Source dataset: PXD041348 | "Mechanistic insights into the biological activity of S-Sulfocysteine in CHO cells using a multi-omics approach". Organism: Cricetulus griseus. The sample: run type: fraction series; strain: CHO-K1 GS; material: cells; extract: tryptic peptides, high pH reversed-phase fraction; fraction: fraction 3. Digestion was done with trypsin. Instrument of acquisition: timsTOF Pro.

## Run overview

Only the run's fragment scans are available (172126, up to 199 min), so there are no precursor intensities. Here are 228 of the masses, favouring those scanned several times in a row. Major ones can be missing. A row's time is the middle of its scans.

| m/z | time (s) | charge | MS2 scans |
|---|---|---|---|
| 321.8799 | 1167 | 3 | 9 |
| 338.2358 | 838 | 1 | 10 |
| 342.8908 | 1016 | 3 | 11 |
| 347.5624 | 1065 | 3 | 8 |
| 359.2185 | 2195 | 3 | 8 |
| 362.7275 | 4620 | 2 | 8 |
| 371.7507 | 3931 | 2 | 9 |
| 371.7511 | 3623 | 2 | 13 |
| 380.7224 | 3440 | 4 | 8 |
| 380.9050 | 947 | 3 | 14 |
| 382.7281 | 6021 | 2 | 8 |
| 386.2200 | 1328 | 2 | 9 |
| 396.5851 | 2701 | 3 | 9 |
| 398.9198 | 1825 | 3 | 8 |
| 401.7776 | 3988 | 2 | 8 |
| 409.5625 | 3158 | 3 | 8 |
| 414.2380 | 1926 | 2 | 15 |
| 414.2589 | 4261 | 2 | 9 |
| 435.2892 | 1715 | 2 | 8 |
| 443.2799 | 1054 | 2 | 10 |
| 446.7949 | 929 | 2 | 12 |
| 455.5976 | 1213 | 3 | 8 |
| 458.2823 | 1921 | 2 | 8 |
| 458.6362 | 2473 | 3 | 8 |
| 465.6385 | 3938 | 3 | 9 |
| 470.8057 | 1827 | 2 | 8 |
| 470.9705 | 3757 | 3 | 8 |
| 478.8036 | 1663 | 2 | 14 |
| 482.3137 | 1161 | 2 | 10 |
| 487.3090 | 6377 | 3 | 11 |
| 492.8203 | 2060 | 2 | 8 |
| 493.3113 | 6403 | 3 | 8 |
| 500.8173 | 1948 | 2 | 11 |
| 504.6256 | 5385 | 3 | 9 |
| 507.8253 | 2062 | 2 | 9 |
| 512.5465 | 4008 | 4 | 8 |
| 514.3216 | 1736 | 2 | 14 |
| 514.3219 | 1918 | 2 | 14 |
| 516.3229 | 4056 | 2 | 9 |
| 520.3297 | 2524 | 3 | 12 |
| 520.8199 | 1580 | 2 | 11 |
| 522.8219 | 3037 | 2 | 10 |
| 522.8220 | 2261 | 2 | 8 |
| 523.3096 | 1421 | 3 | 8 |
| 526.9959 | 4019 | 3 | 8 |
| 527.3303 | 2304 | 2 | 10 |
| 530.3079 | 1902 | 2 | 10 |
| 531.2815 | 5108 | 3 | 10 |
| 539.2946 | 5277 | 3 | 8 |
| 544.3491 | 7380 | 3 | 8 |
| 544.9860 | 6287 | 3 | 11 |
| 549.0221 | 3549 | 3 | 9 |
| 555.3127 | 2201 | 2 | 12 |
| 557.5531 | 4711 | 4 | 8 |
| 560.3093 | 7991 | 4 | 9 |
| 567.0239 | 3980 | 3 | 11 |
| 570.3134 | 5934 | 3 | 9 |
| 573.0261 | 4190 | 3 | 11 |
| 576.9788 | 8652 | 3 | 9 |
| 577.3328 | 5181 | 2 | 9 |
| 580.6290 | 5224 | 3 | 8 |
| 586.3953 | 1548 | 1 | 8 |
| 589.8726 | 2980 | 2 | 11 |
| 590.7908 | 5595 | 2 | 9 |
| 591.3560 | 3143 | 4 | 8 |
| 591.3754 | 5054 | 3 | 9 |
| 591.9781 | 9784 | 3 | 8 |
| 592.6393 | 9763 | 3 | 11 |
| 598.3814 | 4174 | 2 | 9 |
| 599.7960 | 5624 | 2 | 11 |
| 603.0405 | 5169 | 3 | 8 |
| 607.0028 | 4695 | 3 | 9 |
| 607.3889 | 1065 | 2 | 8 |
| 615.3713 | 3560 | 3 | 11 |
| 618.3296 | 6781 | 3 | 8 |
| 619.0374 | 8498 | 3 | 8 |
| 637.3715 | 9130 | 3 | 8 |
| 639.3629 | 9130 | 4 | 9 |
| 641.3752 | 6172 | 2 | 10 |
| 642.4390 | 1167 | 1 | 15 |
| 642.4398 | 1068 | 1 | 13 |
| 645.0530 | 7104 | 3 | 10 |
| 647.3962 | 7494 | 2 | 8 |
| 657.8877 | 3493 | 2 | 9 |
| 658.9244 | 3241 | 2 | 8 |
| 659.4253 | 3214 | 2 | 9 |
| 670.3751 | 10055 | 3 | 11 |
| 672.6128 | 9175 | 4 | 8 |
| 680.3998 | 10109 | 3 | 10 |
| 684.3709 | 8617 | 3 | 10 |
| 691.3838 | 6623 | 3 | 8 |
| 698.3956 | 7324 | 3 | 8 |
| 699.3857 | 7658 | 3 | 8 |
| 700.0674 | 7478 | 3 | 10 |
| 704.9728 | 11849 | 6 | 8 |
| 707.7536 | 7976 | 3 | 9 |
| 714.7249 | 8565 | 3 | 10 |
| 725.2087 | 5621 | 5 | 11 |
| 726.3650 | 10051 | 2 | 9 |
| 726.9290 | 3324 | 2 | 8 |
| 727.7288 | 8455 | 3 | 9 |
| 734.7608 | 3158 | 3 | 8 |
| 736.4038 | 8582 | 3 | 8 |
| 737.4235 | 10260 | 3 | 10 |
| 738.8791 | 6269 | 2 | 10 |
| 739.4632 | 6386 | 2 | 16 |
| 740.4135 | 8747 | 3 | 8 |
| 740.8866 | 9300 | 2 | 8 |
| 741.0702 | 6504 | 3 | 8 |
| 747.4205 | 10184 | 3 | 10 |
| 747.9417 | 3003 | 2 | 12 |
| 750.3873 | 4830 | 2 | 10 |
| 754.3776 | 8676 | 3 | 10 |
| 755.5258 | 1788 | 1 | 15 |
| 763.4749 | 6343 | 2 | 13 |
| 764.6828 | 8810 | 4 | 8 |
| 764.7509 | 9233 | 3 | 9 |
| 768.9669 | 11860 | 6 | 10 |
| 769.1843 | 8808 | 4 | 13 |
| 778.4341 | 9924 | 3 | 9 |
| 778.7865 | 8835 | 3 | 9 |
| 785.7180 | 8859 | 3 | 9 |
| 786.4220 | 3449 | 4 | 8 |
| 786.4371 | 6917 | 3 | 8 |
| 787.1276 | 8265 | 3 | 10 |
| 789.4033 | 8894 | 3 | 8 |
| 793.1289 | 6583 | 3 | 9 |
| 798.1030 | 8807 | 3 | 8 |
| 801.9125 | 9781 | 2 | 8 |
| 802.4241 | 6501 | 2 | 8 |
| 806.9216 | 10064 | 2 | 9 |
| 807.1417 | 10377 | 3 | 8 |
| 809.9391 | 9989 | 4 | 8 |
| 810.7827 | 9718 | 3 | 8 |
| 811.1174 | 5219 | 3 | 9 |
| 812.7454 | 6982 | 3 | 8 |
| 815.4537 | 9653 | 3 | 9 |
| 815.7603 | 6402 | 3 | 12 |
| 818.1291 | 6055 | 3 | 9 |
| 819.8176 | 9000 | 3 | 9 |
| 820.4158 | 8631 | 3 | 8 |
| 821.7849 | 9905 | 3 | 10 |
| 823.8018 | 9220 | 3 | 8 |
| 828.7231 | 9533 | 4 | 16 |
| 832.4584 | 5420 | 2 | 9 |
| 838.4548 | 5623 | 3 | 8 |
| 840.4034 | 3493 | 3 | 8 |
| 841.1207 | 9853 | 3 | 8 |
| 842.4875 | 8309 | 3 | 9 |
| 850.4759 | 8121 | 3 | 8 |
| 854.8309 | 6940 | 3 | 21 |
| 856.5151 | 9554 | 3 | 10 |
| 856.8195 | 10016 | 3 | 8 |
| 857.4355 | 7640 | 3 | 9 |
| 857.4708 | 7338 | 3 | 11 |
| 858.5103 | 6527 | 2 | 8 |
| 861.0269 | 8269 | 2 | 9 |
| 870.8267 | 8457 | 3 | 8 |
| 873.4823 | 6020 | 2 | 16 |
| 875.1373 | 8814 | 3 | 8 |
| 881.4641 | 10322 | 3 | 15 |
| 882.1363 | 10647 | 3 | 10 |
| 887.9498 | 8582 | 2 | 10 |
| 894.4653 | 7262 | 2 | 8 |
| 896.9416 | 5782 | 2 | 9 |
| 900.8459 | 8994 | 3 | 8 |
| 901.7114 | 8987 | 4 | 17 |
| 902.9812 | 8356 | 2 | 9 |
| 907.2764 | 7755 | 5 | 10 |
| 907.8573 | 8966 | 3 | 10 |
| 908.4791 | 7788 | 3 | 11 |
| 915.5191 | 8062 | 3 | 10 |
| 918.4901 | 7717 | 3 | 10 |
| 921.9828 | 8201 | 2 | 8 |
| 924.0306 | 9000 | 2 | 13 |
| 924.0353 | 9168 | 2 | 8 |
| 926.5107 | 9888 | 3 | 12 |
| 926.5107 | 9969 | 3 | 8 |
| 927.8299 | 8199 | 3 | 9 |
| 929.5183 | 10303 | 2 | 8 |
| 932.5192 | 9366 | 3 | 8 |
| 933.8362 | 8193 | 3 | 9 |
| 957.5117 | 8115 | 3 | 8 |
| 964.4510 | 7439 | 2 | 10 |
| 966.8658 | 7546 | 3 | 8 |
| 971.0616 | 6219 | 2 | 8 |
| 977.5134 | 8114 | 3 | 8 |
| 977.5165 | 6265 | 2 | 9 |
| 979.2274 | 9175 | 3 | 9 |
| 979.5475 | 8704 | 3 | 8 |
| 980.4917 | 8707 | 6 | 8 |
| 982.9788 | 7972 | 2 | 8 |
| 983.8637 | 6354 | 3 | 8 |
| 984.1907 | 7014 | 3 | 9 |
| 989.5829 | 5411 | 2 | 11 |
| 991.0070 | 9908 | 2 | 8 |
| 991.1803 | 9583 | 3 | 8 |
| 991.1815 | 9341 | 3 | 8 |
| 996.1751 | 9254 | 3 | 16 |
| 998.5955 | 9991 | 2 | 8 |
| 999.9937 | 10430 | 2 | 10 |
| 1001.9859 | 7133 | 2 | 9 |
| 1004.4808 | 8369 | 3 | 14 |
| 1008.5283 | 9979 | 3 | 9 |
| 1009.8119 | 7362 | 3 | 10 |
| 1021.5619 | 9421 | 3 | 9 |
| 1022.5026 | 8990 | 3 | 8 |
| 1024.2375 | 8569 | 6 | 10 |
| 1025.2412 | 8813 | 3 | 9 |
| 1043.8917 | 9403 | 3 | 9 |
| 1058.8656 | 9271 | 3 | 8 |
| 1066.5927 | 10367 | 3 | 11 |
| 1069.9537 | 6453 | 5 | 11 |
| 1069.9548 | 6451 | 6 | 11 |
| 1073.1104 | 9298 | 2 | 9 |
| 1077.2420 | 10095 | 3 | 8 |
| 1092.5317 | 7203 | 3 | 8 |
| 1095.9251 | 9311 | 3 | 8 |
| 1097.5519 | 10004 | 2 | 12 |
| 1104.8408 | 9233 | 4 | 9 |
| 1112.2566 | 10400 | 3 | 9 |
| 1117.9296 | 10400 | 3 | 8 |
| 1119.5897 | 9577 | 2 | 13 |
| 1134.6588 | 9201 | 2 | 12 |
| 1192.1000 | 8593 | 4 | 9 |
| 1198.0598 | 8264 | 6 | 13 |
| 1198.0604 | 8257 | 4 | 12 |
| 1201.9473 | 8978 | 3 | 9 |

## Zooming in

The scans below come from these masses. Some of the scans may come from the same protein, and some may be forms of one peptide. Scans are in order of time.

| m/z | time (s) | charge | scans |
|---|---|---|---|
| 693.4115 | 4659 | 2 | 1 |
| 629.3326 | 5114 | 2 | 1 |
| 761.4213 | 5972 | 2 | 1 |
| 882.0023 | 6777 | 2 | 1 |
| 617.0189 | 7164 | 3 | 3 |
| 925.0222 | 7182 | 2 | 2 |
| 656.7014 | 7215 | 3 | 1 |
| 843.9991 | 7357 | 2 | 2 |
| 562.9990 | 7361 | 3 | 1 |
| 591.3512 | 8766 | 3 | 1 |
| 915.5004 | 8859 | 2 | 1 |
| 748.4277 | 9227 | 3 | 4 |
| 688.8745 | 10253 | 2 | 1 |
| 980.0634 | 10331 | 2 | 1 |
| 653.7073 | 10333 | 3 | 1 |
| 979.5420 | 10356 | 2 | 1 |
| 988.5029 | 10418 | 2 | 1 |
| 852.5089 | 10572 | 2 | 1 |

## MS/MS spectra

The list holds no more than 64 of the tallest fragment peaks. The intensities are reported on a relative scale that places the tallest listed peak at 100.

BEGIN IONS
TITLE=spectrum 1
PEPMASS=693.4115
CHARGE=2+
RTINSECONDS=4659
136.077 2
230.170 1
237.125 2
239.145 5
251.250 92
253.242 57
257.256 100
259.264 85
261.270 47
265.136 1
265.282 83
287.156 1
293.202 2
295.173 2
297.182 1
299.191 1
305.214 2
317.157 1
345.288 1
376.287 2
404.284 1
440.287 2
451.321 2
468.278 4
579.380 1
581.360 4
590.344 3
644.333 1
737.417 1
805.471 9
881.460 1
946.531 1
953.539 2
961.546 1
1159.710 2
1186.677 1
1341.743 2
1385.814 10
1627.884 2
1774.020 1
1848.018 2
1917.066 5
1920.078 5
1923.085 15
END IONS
Assignments: no ion series assigned
Top hit: none found

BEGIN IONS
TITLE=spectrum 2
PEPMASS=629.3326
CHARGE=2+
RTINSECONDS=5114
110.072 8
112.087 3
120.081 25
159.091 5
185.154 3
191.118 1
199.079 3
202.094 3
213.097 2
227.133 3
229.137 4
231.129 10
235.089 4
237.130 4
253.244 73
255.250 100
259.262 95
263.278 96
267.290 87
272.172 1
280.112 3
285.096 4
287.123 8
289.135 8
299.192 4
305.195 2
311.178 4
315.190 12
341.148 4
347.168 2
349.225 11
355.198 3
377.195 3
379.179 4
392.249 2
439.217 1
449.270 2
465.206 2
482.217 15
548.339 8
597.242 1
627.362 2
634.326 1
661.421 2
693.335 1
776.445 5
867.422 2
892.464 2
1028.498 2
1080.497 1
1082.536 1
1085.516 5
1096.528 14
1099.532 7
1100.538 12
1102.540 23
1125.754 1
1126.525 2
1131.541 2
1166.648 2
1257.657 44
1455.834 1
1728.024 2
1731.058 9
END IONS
Assignments: 482.217 y3 +C[+57.0215]FR, 597.242 y4 +D, 392.249 b1 +[+304.2071]-S, 449.270 b2 +G, 548.339 b3 +V, 661.421 b4 +I, 776.445 b5 +D, 1257.657 precursor, 112.087 immonium R-NH3, 120.081 immonium F
Top hit: [+304.2071]-SGVIDC[+57.0215]FR 0.55; alternatively something else 0.45

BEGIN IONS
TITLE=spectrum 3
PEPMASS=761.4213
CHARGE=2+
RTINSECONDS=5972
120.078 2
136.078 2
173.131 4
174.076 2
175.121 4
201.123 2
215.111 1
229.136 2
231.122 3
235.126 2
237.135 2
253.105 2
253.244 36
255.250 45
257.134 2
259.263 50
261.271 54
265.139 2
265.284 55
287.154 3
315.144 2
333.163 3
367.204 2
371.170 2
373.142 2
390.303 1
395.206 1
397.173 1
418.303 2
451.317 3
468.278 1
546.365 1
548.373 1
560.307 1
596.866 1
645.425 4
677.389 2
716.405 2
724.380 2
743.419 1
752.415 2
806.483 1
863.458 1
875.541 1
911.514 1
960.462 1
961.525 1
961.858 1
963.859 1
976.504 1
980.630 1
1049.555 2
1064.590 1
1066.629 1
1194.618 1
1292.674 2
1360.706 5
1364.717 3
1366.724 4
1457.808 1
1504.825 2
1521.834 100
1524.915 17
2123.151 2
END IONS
Assignments: 175.121 y1 +R, 560.307 y5, 716.405 y7 +GV, 976.504 y9 +ME, 418.303 b1 +[+304.2071]-L, 546.365 b2 +Q, 677.389 b3 +M, 863.458 b5 +EG, 1049.555 b7 +VS, 390.303 a1, 752.415 precursor-H2O²⁺, 1521.834 precursor
Top hit: [+304.2071]-LQMEGVSLGQR 0.90

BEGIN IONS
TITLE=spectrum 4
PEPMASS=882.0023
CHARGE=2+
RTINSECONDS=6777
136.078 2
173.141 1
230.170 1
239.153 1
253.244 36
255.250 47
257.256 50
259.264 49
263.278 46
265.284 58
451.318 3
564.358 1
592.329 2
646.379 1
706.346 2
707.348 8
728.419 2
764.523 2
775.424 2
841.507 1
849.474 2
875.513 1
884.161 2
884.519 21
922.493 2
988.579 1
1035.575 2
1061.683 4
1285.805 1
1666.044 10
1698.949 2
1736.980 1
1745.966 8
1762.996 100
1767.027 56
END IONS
Assignments: 451.318 y1 +K[+304.2071], 728.419 y3 +YN, 841.507 y4 +I, 988.579 y5 +F, 646.379 b3 +[+304.2071]-NNL, 775.424 b4 +E, 922.493 b5 +F, 1035.575 b6 +I, 1762.996 precursor
Top hit: [+304.2071]-NNLEFIYNK[+304.2071] 0.90

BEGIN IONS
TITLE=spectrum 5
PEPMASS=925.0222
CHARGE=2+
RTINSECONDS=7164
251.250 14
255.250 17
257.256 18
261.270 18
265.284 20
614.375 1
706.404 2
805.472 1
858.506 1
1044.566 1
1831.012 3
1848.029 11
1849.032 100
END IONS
Assignments: 858.506 y4, 1044.566 y6 +GE, 706.404 b5, 805.472 b6 +V, 1849.032 precursor
Top hit: [+304.2071]-GTGSVVGELMYK[+304.2071] 0.90

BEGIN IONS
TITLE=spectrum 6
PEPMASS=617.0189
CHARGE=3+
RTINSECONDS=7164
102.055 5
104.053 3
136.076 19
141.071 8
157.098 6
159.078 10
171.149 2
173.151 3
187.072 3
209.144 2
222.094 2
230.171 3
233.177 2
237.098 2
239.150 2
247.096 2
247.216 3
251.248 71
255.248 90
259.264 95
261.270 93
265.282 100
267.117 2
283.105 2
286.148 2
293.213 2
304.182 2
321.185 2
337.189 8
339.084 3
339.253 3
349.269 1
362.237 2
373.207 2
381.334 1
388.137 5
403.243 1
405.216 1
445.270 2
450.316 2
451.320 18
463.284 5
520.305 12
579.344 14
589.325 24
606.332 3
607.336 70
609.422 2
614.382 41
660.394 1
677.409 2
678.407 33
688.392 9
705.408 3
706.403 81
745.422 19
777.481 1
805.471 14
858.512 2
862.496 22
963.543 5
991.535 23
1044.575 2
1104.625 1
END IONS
Same neutral mass as scan 5, in a different charge state and at about the same time. Recurring here: that scan's b5, b6, y4 and y6.
Assignments: 451.320 y1 +K[+304.2071], 614.382 y2 +Y, 745.422 y3 +M, 858.512 y4 +L, 1044.575 y6 +GE, 362.237 b1 +[+304.2071]-G, 463.284 b2 +T, 520.305 b3 +G, 607.336 b4 +S, 706.403 b5 +V, 805.471 b6 +V, 862.496 b7 +G, 991.535 b8 +E, 1104.625 b9 +L, 445.270 b2-H2O, 589.325 b4-H2O, 688.392 b5-H2O, 579.344 a4, 678.407 a5, 777.481 a6, 963.543 a8, 102.055 immonium E, 104.053 immonium M, 136.076 immonium Y
Top hit: [+304.2071]-GTGSVVGELMYK[+304.2071] 0.99

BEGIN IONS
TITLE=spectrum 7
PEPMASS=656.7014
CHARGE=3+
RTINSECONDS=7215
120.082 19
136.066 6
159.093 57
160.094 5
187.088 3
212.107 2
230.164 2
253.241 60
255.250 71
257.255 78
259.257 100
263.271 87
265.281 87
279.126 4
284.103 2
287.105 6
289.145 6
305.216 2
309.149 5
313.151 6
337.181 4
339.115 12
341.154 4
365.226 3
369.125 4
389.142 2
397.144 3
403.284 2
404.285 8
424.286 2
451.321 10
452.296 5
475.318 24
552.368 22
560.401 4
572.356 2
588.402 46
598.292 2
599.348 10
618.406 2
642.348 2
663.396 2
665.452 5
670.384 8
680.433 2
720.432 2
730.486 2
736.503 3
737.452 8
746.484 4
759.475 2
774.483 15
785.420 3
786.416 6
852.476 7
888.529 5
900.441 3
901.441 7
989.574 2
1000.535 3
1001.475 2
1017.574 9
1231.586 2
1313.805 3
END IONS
Assignments: 451.321 y1 +K[+304.2071], 552.368 y2 +T, 680.433 y3 +Q, 737.452 y4 +G, 852.476 y5 +D, 404.285 b1 +[+304.2071]-V, 475.318 b2 +A, 588.402 b3 +L, 774.483 b4 +W, 888.529 b5 +N, 1017.574 b6 +E, 663.396 y3-NH3, 720.432 y4-NH3, 1000.535 b6-NH3, 560.401 a3, 989.574 a6, 159.093 immonium W, 305.216 tag ion
Top hit: [+304.2071]-VALWNEVDGQTK[+304.2071] 0.99

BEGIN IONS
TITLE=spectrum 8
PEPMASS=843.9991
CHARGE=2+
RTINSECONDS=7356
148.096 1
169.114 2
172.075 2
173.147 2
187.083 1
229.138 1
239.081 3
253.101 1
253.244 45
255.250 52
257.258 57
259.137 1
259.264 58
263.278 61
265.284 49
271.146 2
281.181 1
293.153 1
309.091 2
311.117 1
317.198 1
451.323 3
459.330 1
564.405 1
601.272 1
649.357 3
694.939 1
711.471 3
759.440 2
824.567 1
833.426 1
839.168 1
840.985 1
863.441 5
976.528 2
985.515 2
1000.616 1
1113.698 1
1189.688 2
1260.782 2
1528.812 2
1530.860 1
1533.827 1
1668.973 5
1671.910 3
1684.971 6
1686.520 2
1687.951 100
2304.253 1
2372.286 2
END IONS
Assignments: 451.323 y1 +K[+304.2071], 564.405 y2 +I, 711.471 y3 +F, 824.567 y4 +L, 649.357 b3 +[+304.2071]-TQD, 863.441 b5 +VD, 976.528 b6 +L
Top hit: [+304.2071]-TQDVDLFIK[+304.2071] 0.90

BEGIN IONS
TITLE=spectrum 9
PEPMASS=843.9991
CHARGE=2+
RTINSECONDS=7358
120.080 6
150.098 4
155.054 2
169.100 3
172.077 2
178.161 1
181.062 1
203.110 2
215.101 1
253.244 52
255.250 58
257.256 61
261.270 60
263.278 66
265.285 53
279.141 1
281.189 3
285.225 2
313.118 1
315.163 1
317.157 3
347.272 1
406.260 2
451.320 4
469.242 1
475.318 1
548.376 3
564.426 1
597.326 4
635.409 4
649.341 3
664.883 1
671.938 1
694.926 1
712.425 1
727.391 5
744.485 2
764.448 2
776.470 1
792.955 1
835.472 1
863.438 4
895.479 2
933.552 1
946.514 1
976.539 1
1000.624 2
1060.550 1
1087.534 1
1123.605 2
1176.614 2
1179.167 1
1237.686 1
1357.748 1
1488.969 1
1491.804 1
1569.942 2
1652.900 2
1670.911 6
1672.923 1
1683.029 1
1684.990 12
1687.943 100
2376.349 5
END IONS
Same precursor as scan 8 and at about the same time. Shared peaks include that scan's b5, b6 and y1.
Assignments: 451.320 y1 +K[+304.2071], 406.260 b1 +[+304.2071]-T, 649.341 b3 +QD, 863.438 b5 +VD, 976.539 b6 +L, 1123.605 b7 +F, 835.472 precursor-NH3²⁺, 120.080 immonium F
Top hit: [+304.2071]-TQDVDLFIK[+304.2071] 0.90
Probably mixed in: [+304.2071]-TYSAPAINAIQGGAFESPK[+304.2071] (3+, m/z 844.13): 727.391 b4, 764.448 y4, 895.479 b6, 1491.804 b12

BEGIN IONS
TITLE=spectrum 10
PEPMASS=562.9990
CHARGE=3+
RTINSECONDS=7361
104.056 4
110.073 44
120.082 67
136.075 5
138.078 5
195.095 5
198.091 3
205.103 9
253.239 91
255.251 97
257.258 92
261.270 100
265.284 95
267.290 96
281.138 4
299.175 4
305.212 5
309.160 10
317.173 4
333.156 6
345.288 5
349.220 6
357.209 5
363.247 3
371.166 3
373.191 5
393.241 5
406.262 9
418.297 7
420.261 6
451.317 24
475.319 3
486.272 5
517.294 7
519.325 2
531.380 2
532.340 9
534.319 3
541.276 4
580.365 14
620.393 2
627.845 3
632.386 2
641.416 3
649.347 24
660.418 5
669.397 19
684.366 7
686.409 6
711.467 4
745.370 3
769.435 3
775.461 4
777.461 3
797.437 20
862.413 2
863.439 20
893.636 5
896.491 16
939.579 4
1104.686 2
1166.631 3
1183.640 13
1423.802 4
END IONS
Same neutral mass as scan 8, in a different charge state and at about the same time. The peaks in common include scan 8's b3, b5, y1 and y3.
Assignments: 451.317 y1 +K[+304.2071], 711.467 y3 +FI, 939.579 y5 +DL, 406.262 b1 +[+304.2071]-T, 534.319 b2 +Q, 649.347 b3 +D, 863.439 b5 +VD, 517.294 b2-NH3, 120.082 immonium F, 305.212 tag ion
Top hit: [+304.2071]-TQDVDLFIK[+304.2071] 0.99

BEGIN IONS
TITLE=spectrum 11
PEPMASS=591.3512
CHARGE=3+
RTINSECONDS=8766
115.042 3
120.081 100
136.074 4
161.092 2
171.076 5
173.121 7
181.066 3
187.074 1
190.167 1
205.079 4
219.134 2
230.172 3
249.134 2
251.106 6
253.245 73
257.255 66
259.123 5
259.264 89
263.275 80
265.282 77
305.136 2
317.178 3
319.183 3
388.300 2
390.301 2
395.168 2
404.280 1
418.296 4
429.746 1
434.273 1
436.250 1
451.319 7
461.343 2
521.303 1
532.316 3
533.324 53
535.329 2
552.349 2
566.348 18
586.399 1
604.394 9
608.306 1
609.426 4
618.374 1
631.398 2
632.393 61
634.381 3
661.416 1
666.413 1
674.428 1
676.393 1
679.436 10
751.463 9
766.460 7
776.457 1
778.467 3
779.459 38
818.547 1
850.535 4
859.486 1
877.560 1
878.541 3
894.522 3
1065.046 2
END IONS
Assignments: 451.319 y1 +K[+304.2071], 566.348 y2 +D, 679.436 y3 +L, 766.460 y4 +S, 894.522 y5 +Q, 418.296 b1 +[+304.2071]-I, 533.324 b2 +D, 632.393 b3 +V, 779.459 b4 +F, 878.541 b5 +V, 661.416 y3-H2O, 390.301 a1, 604.394 a3, 751.463 a4, 850.535 a5, 120.081 immonium F
Top hit: [+304.2071]-IDVFVQSLDK[+304.2071] 0.99

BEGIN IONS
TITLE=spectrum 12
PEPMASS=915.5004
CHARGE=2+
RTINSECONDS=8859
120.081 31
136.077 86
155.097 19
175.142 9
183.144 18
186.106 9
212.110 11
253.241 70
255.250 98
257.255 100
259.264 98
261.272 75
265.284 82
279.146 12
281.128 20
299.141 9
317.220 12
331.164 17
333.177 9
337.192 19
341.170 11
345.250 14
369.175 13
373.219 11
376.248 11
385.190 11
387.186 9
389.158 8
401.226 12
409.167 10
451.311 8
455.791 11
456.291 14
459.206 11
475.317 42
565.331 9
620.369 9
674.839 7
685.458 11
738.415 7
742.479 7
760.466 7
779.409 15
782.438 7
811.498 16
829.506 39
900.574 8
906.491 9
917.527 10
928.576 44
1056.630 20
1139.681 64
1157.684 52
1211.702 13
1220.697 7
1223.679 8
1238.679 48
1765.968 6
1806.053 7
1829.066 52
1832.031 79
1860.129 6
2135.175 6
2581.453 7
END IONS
Assignments: 376.248 b1 +[+304.2071]-A, 475.317 b2 +V, 685.458 b4 +PL, 742.479 b5 +G, 829.506 b6 +S, 928.576 b7 +V, 1056.630 b8 +Q, 1157.684 b9 +T, 811.498 b6-H2O, 1139.681 b9-H2O, 900.574 a7, 906.491 precursor-H2O²⁺, 409.167 int(SGYT), 120.081 immonium F, 136.077 immonium Y
Top hit: [+304.2071]-AVPLGSVQTVSGYTF 0.99

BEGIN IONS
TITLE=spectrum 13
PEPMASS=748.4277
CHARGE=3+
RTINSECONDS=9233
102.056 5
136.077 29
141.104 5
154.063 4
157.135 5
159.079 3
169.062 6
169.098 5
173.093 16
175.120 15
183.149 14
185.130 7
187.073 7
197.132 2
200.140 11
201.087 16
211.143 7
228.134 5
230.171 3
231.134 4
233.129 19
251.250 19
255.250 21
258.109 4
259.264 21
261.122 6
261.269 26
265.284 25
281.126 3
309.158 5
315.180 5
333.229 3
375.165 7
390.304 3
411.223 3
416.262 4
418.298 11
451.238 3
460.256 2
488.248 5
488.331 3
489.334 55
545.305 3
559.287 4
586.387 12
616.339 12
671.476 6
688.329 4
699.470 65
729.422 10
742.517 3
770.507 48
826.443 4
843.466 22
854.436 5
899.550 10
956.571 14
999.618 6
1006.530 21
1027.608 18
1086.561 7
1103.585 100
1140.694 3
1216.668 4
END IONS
Assignments: 175.120 y1 +R, 416.262 y3 +LQ, 545.305 y4 +E, 616.339 y5 +A, 729.422 y6 +L, 843.466 y7 +N, 1006.530 y8 +Y, 1103.585 y9 +P, 1216.668 y10 +L, 418.298 b1 +[+304.2071]-I, 489.334 b2 +A, 586.387 b3 +P, 699.470 b4 +L, 770.507 b5 +A, 899.550 b6 +E, 956.571 b7 +G, 1027.608 b8 +A, 1140.694 b9 +L, 826.443 y7-NH3, 1086.561 y9-NH3, 390.304 a1, 671.476 a4, 742.517 a5, 999.618 a8, 157.135 int(LA-CO), 169.062 int(EG-H2O), 169.098 int(AP), 173.093 int(AE-CO), 183.149 int(PL-CO), 185.130 int(LA), 187.073 int(EG), 200.140 int(NL-CO), 201.087 int(AE), 211.143 int(PL), 228.134 int(NL), 233.129 int(PY-CO), 258.109 int(AEG), 261.122 int(PY), 375.165 int(PYN), 411.223 int(PLAE), 488.248 int(LPYN), 559.287 int(PYNLA), 688.329 int(PYNLAE), 102.056 immonium E, 136.077 immonium Y
Top hit: [+304.2071]-IAPLAEGALPYNLAELQR 0.99

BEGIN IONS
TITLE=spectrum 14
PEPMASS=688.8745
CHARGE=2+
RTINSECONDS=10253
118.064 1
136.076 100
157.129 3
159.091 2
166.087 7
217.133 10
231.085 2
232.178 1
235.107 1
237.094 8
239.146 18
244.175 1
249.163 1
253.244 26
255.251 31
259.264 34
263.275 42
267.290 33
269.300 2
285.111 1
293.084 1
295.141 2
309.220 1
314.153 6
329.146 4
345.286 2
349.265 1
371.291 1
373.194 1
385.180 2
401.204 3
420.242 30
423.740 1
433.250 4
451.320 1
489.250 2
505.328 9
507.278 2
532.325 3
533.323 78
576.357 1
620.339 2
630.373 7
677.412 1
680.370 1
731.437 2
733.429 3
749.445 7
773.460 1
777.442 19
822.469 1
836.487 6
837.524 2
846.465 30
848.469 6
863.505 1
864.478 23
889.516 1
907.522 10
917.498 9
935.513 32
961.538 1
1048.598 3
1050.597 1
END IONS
Assignments: 166.087 y1 +F, 329.146 y2 +Y, 420.242 b1 +[+304.2071]-D, 533.323 b2 +I, 630.373 b3 +P, 777.442 b4 +F, 864.478 b5 +S, 935.513 b6 +A, 1048.598 b7 +I, 846.465 b5-H2O, 917.498 b6-H2O, 505.328 a2, 749.445 a4, 836.487 a5, 907.522 a6, 680.370 precursor-NH3²⁺, 235.107 int(FS), 136.076 immonium Y
Top hit: [+304.2071]-DIPFSAIYF 0.99

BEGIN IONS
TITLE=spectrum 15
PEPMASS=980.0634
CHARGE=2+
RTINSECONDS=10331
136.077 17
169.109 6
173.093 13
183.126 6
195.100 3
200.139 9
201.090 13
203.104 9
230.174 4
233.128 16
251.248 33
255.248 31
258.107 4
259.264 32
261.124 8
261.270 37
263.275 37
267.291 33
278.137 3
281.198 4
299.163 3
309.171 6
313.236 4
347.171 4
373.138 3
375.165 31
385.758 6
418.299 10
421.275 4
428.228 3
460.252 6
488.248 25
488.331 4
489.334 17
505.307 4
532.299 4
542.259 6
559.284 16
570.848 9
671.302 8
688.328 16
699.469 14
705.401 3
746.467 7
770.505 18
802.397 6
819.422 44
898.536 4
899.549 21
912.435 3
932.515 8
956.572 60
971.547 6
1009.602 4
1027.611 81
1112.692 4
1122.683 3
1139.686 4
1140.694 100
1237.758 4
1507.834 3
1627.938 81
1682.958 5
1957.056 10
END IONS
Compared with scan 13, the neutral mass is about 284.15 Da lighter. The peaks in common include scan 13's b1, b2, b4, b5, b6, b7, b8 and b9. Moved by the same mass: scan 13's y9 to 819.422 (y7 here), y10 to 932.515 (y8 here).
Assignments: 819.422 y7, 932.515 y8 +L, 418.299 b1 +[+304.2071]-I, 489.334 b2 +A, 699.469 b4 +PL, 770.505 b5 +A, 899.549 b6 +E, 956.572 b7 +G, 1027.611 b8 +A, 1140.694 b9 +L, 1237.758 b10 +P, 1627.938 b13 +YNL, 802.397 y7-NH3, 1009.602 b8-H2O, 1122.683 b9-H2O, 1112.692 a9, 971.547 precursor-NH3²⁺, 233.128 int(PY-CO), 258.107 int(AEG), 261.124 int(PY), 375.165 int(PYN), 488.248 int(LPYN), 559.284 int(PYNLA), 688.328 int(PYNLAE), 136.077 immonium Y
Top hit: [+304.2071]-IAPLAEGALPYNLAEL 0.99

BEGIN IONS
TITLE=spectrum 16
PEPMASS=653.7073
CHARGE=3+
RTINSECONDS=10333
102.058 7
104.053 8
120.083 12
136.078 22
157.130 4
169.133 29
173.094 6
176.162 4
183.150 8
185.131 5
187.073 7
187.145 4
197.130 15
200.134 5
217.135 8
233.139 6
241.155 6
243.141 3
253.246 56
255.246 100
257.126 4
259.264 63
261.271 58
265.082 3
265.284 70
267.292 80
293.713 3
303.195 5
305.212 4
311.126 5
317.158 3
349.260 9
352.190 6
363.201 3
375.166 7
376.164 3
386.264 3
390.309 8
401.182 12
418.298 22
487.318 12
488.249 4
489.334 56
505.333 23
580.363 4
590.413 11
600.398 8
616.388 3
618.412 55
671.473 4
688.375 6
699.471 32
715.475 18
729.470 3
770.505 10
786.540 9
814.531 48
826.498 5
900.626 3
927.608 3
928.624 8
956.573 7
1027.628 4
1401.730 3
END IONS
The same neutral mass as scan 15, in a different charge state and at about the same time. Shared peaks include that scan's b1, b2, b4, b5 and b7.
Assignments: 418.298 b1 +[+304.2071]-I, 489.334 b2 +A, 699.471 b4 +PL, 770.505 b5 +A, 956.573 b7 +EG, 671.473 a4, 136.078 immonium Y, 305.212 tag ion
Top hit: [+304.2071]-IAPLAEGALPYNLAEL 0.50; alternatively something else 0.50

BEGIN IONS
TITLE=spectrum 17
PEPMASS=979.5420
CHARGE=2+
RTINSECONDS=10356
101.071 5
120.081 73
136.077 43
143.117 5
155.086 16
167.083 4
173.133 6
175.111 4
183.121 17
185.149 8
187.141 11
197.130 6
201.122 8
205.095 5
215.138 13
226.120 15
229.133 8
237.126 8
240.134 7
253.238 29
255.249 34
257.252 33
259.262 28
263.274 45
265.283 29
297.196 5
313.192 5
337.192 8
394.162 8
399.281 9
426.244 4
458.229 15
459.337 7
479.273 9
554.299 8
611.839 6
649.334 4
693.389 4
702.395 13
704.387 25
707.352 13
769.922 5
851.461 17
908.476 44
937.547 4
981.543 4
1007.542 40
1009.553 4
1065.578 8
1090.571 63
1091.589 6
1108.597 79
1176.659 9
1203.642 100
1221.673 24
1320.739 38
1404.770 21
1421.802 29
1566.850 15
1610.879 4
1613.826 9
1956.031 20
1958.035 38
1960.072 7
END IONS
Assignments: 1566.850 y14, 479.273 b2 +[+304.2071]-SS, 704.387 b4 +PQ, 851.461 b5 +F, 908.476 b6 +G, 1007.542 b7 +V, 1108.597 b8 +T, 1221.673 b9 +L, 1320.739 b10 +V, 1421.802 b11 +T, 1090.571 b8-H2O, 1091.589 b8-NH3, 1404.770 b11-NH3, 201.122 int(VT), 205.095 int(FG), 215.138 int(TL), 226.120 int(PQ), 394.162 int(TYE), 101.071 immonium Q, 120.081 immonium F, 136.077 immonium Y
Top hit: [+304.2071]-SSPQFGVTLVTYELL 0.99

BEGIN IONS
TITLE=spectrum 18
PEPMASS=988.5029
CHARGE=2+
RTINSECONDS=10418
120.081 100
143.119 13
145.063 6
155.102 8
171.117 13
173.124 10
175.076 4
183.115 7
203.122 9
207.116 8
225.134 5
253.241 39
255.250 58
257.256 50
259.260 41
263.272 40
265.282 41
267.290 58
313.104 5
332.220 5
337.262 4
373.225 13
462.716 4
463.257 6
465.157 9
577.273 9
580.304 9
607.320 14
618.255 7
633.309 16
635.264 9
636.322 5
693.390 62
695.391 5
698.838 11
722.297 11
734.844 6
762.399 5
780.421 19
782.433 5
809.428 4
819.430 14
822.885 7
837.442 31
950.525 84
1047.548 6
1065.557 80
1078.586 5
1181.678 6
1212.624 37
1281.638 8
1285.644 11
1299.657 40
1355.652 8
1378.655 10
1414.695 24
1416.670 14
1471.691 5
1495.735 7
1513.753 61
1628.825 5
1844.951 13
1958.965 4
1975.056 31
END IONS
Assignments: 332.220 y3 +VTI, 463.257 y4 +M, 580.304 b3 +[+304.2071]-SGM, 693.390 b4 +I, 780.421 b5 +S, 837.442 b6 +G, 950.525 b7 +L, 1065.557 b8 +D, 1212.624 b9 +F, 1299.657 b10 +S, 1414.695 b11 +D, 1513.753 b12 +V, 819.430 b6-H2O, 1047.548 b8-H2O, 1281.638 b10-H2O, 1495.735 b12-H2O, 465.157 int(DFSD), 120.081 immonium F
Top hit: [+304.2071]-SGMISGLDFSDVMVTI 0.99

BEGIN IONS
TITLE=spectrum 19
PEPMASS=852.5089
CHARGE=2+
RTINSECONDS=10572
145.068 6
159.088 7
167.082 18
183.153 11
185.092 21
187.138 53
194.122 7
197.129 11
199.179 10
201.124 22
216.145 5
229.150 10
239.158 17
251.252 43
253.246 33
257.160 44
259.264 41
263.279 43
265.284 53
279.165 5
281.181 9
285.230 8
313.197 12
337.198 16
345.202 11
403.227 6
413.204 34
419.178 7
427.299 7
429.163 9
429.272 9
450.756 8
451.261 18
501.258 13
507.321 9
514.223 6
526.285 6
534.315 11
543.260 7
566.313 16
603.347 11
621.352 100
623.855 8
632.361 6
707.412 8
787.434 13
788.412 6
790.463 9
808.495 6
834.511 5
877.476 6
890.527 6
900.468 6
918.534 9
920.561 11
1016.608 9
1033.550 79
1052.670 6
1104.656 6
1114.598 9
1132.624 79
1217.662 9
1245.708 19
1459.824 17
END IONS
Assignments: 534.315 b3 +[+304.2071]-ASA, 621.352 b4 +S, 918.534 b7 +PSL, 1033.550 b8 +D, 1132.624 b9 +V, 1245.708 b10 +L, 1459.824 b12 +IT, 603.347 b4-H2O, 787.434 b6-H2O, 1114.598 b9-H2O, 890.527 a7, 413.204 int(PSLD)
Top hit: [+304.2071]-ASASPSLDVLITLL 0.99

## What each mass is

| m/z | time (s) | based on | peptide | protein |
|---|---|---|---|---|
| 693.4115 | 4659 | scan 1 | unknown | - |
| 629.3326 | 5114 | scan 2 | [+304.2071]-SGVIDC[+57.0215]FR (uncertain) | Slc25a12, if the peptide is right |
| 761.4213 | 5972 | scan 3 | [+304.2071]-LQMEGVSLGQR | Ttc38 |
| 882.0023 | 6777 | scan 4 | [+304.2071]-NNLEFIYNK[+304.2071] | Tumor suppressor candidate 3-like protein (A0A061INQ9) |
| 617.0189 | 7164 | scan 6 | [+304.2071]-GTGSVVGELMYK[+304.2071] | Slc25a12 |
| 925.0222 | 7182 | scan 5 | [+304.2071]-GTGSVVGELMYK[+304.2071] | Slc25a12 |
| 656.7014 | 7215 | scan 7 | [+304.2071]-VALWNEVDGQTK[+304.2071] | Wdr44 |
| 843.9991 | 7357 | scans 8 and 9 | [+304.2071]-TQDVDLFIK[+304.2071] | Sepsecs |
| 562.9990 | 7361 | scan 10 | [+304.2071]-TQDVDLFIK[+304.2071] | Sepsecs |
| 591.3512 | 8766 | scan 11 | [+304.2071]-IDVFVQSLDK[+304.2071] | Sepsecs |
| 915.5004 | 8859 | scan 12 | [+304.2071]-AVPLGSVQTVSGYTF | Sepsecs |
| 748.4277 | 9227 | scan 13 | [+304.2071]-IAPLAEGALPYNLAELQR | Slc25a12 |
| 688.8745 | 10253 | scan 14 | [+304.2071]-DIPFSAIYF | Slc25a12 |
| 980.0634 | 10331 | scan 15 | [+304.2071]-IAPLAEGALPYNLAEL | Slc25a12 |
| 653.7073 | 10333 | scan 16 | [+304.2071]-IAPLAEGALPYNLAEL (uncertain) | Slc25a12, if the peptide is right |
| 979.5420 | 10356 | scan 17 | [+304.2071]-SSPQFGVTLVTYELL | Slc25a12 |
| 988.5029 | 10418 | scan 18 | [+304.2071]-SGMISGLDFSDVMVTI | Slc25a12 |
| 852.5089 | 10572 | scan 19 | [+304.2071]-ASASPSLDVLITLL | Sepsecs |

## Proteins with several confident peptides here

- Scans 5, 6, 13, 14, 15, 17 and 18: 6 peptides of Calcium-binding mitochondrial carrier protein Aralar1 isoform X2 (Slc25a12, A0A8C2LM56). These scans cover residues 174-189, 292-309, 359-370, 491-499 and 587-601 of its 679 residues. Scans 2 and 16 may belong here too.
- Scans 8, 9, 10, 11, 12 and 19: 4 peptides of O-phosphoseryl-tRNA(Sec) selenium transferase (Sepsecs, A0A8C2MZL5). These scans cover residues 275-284, 314-327, 405-419 and 444-452 of its 500 residues.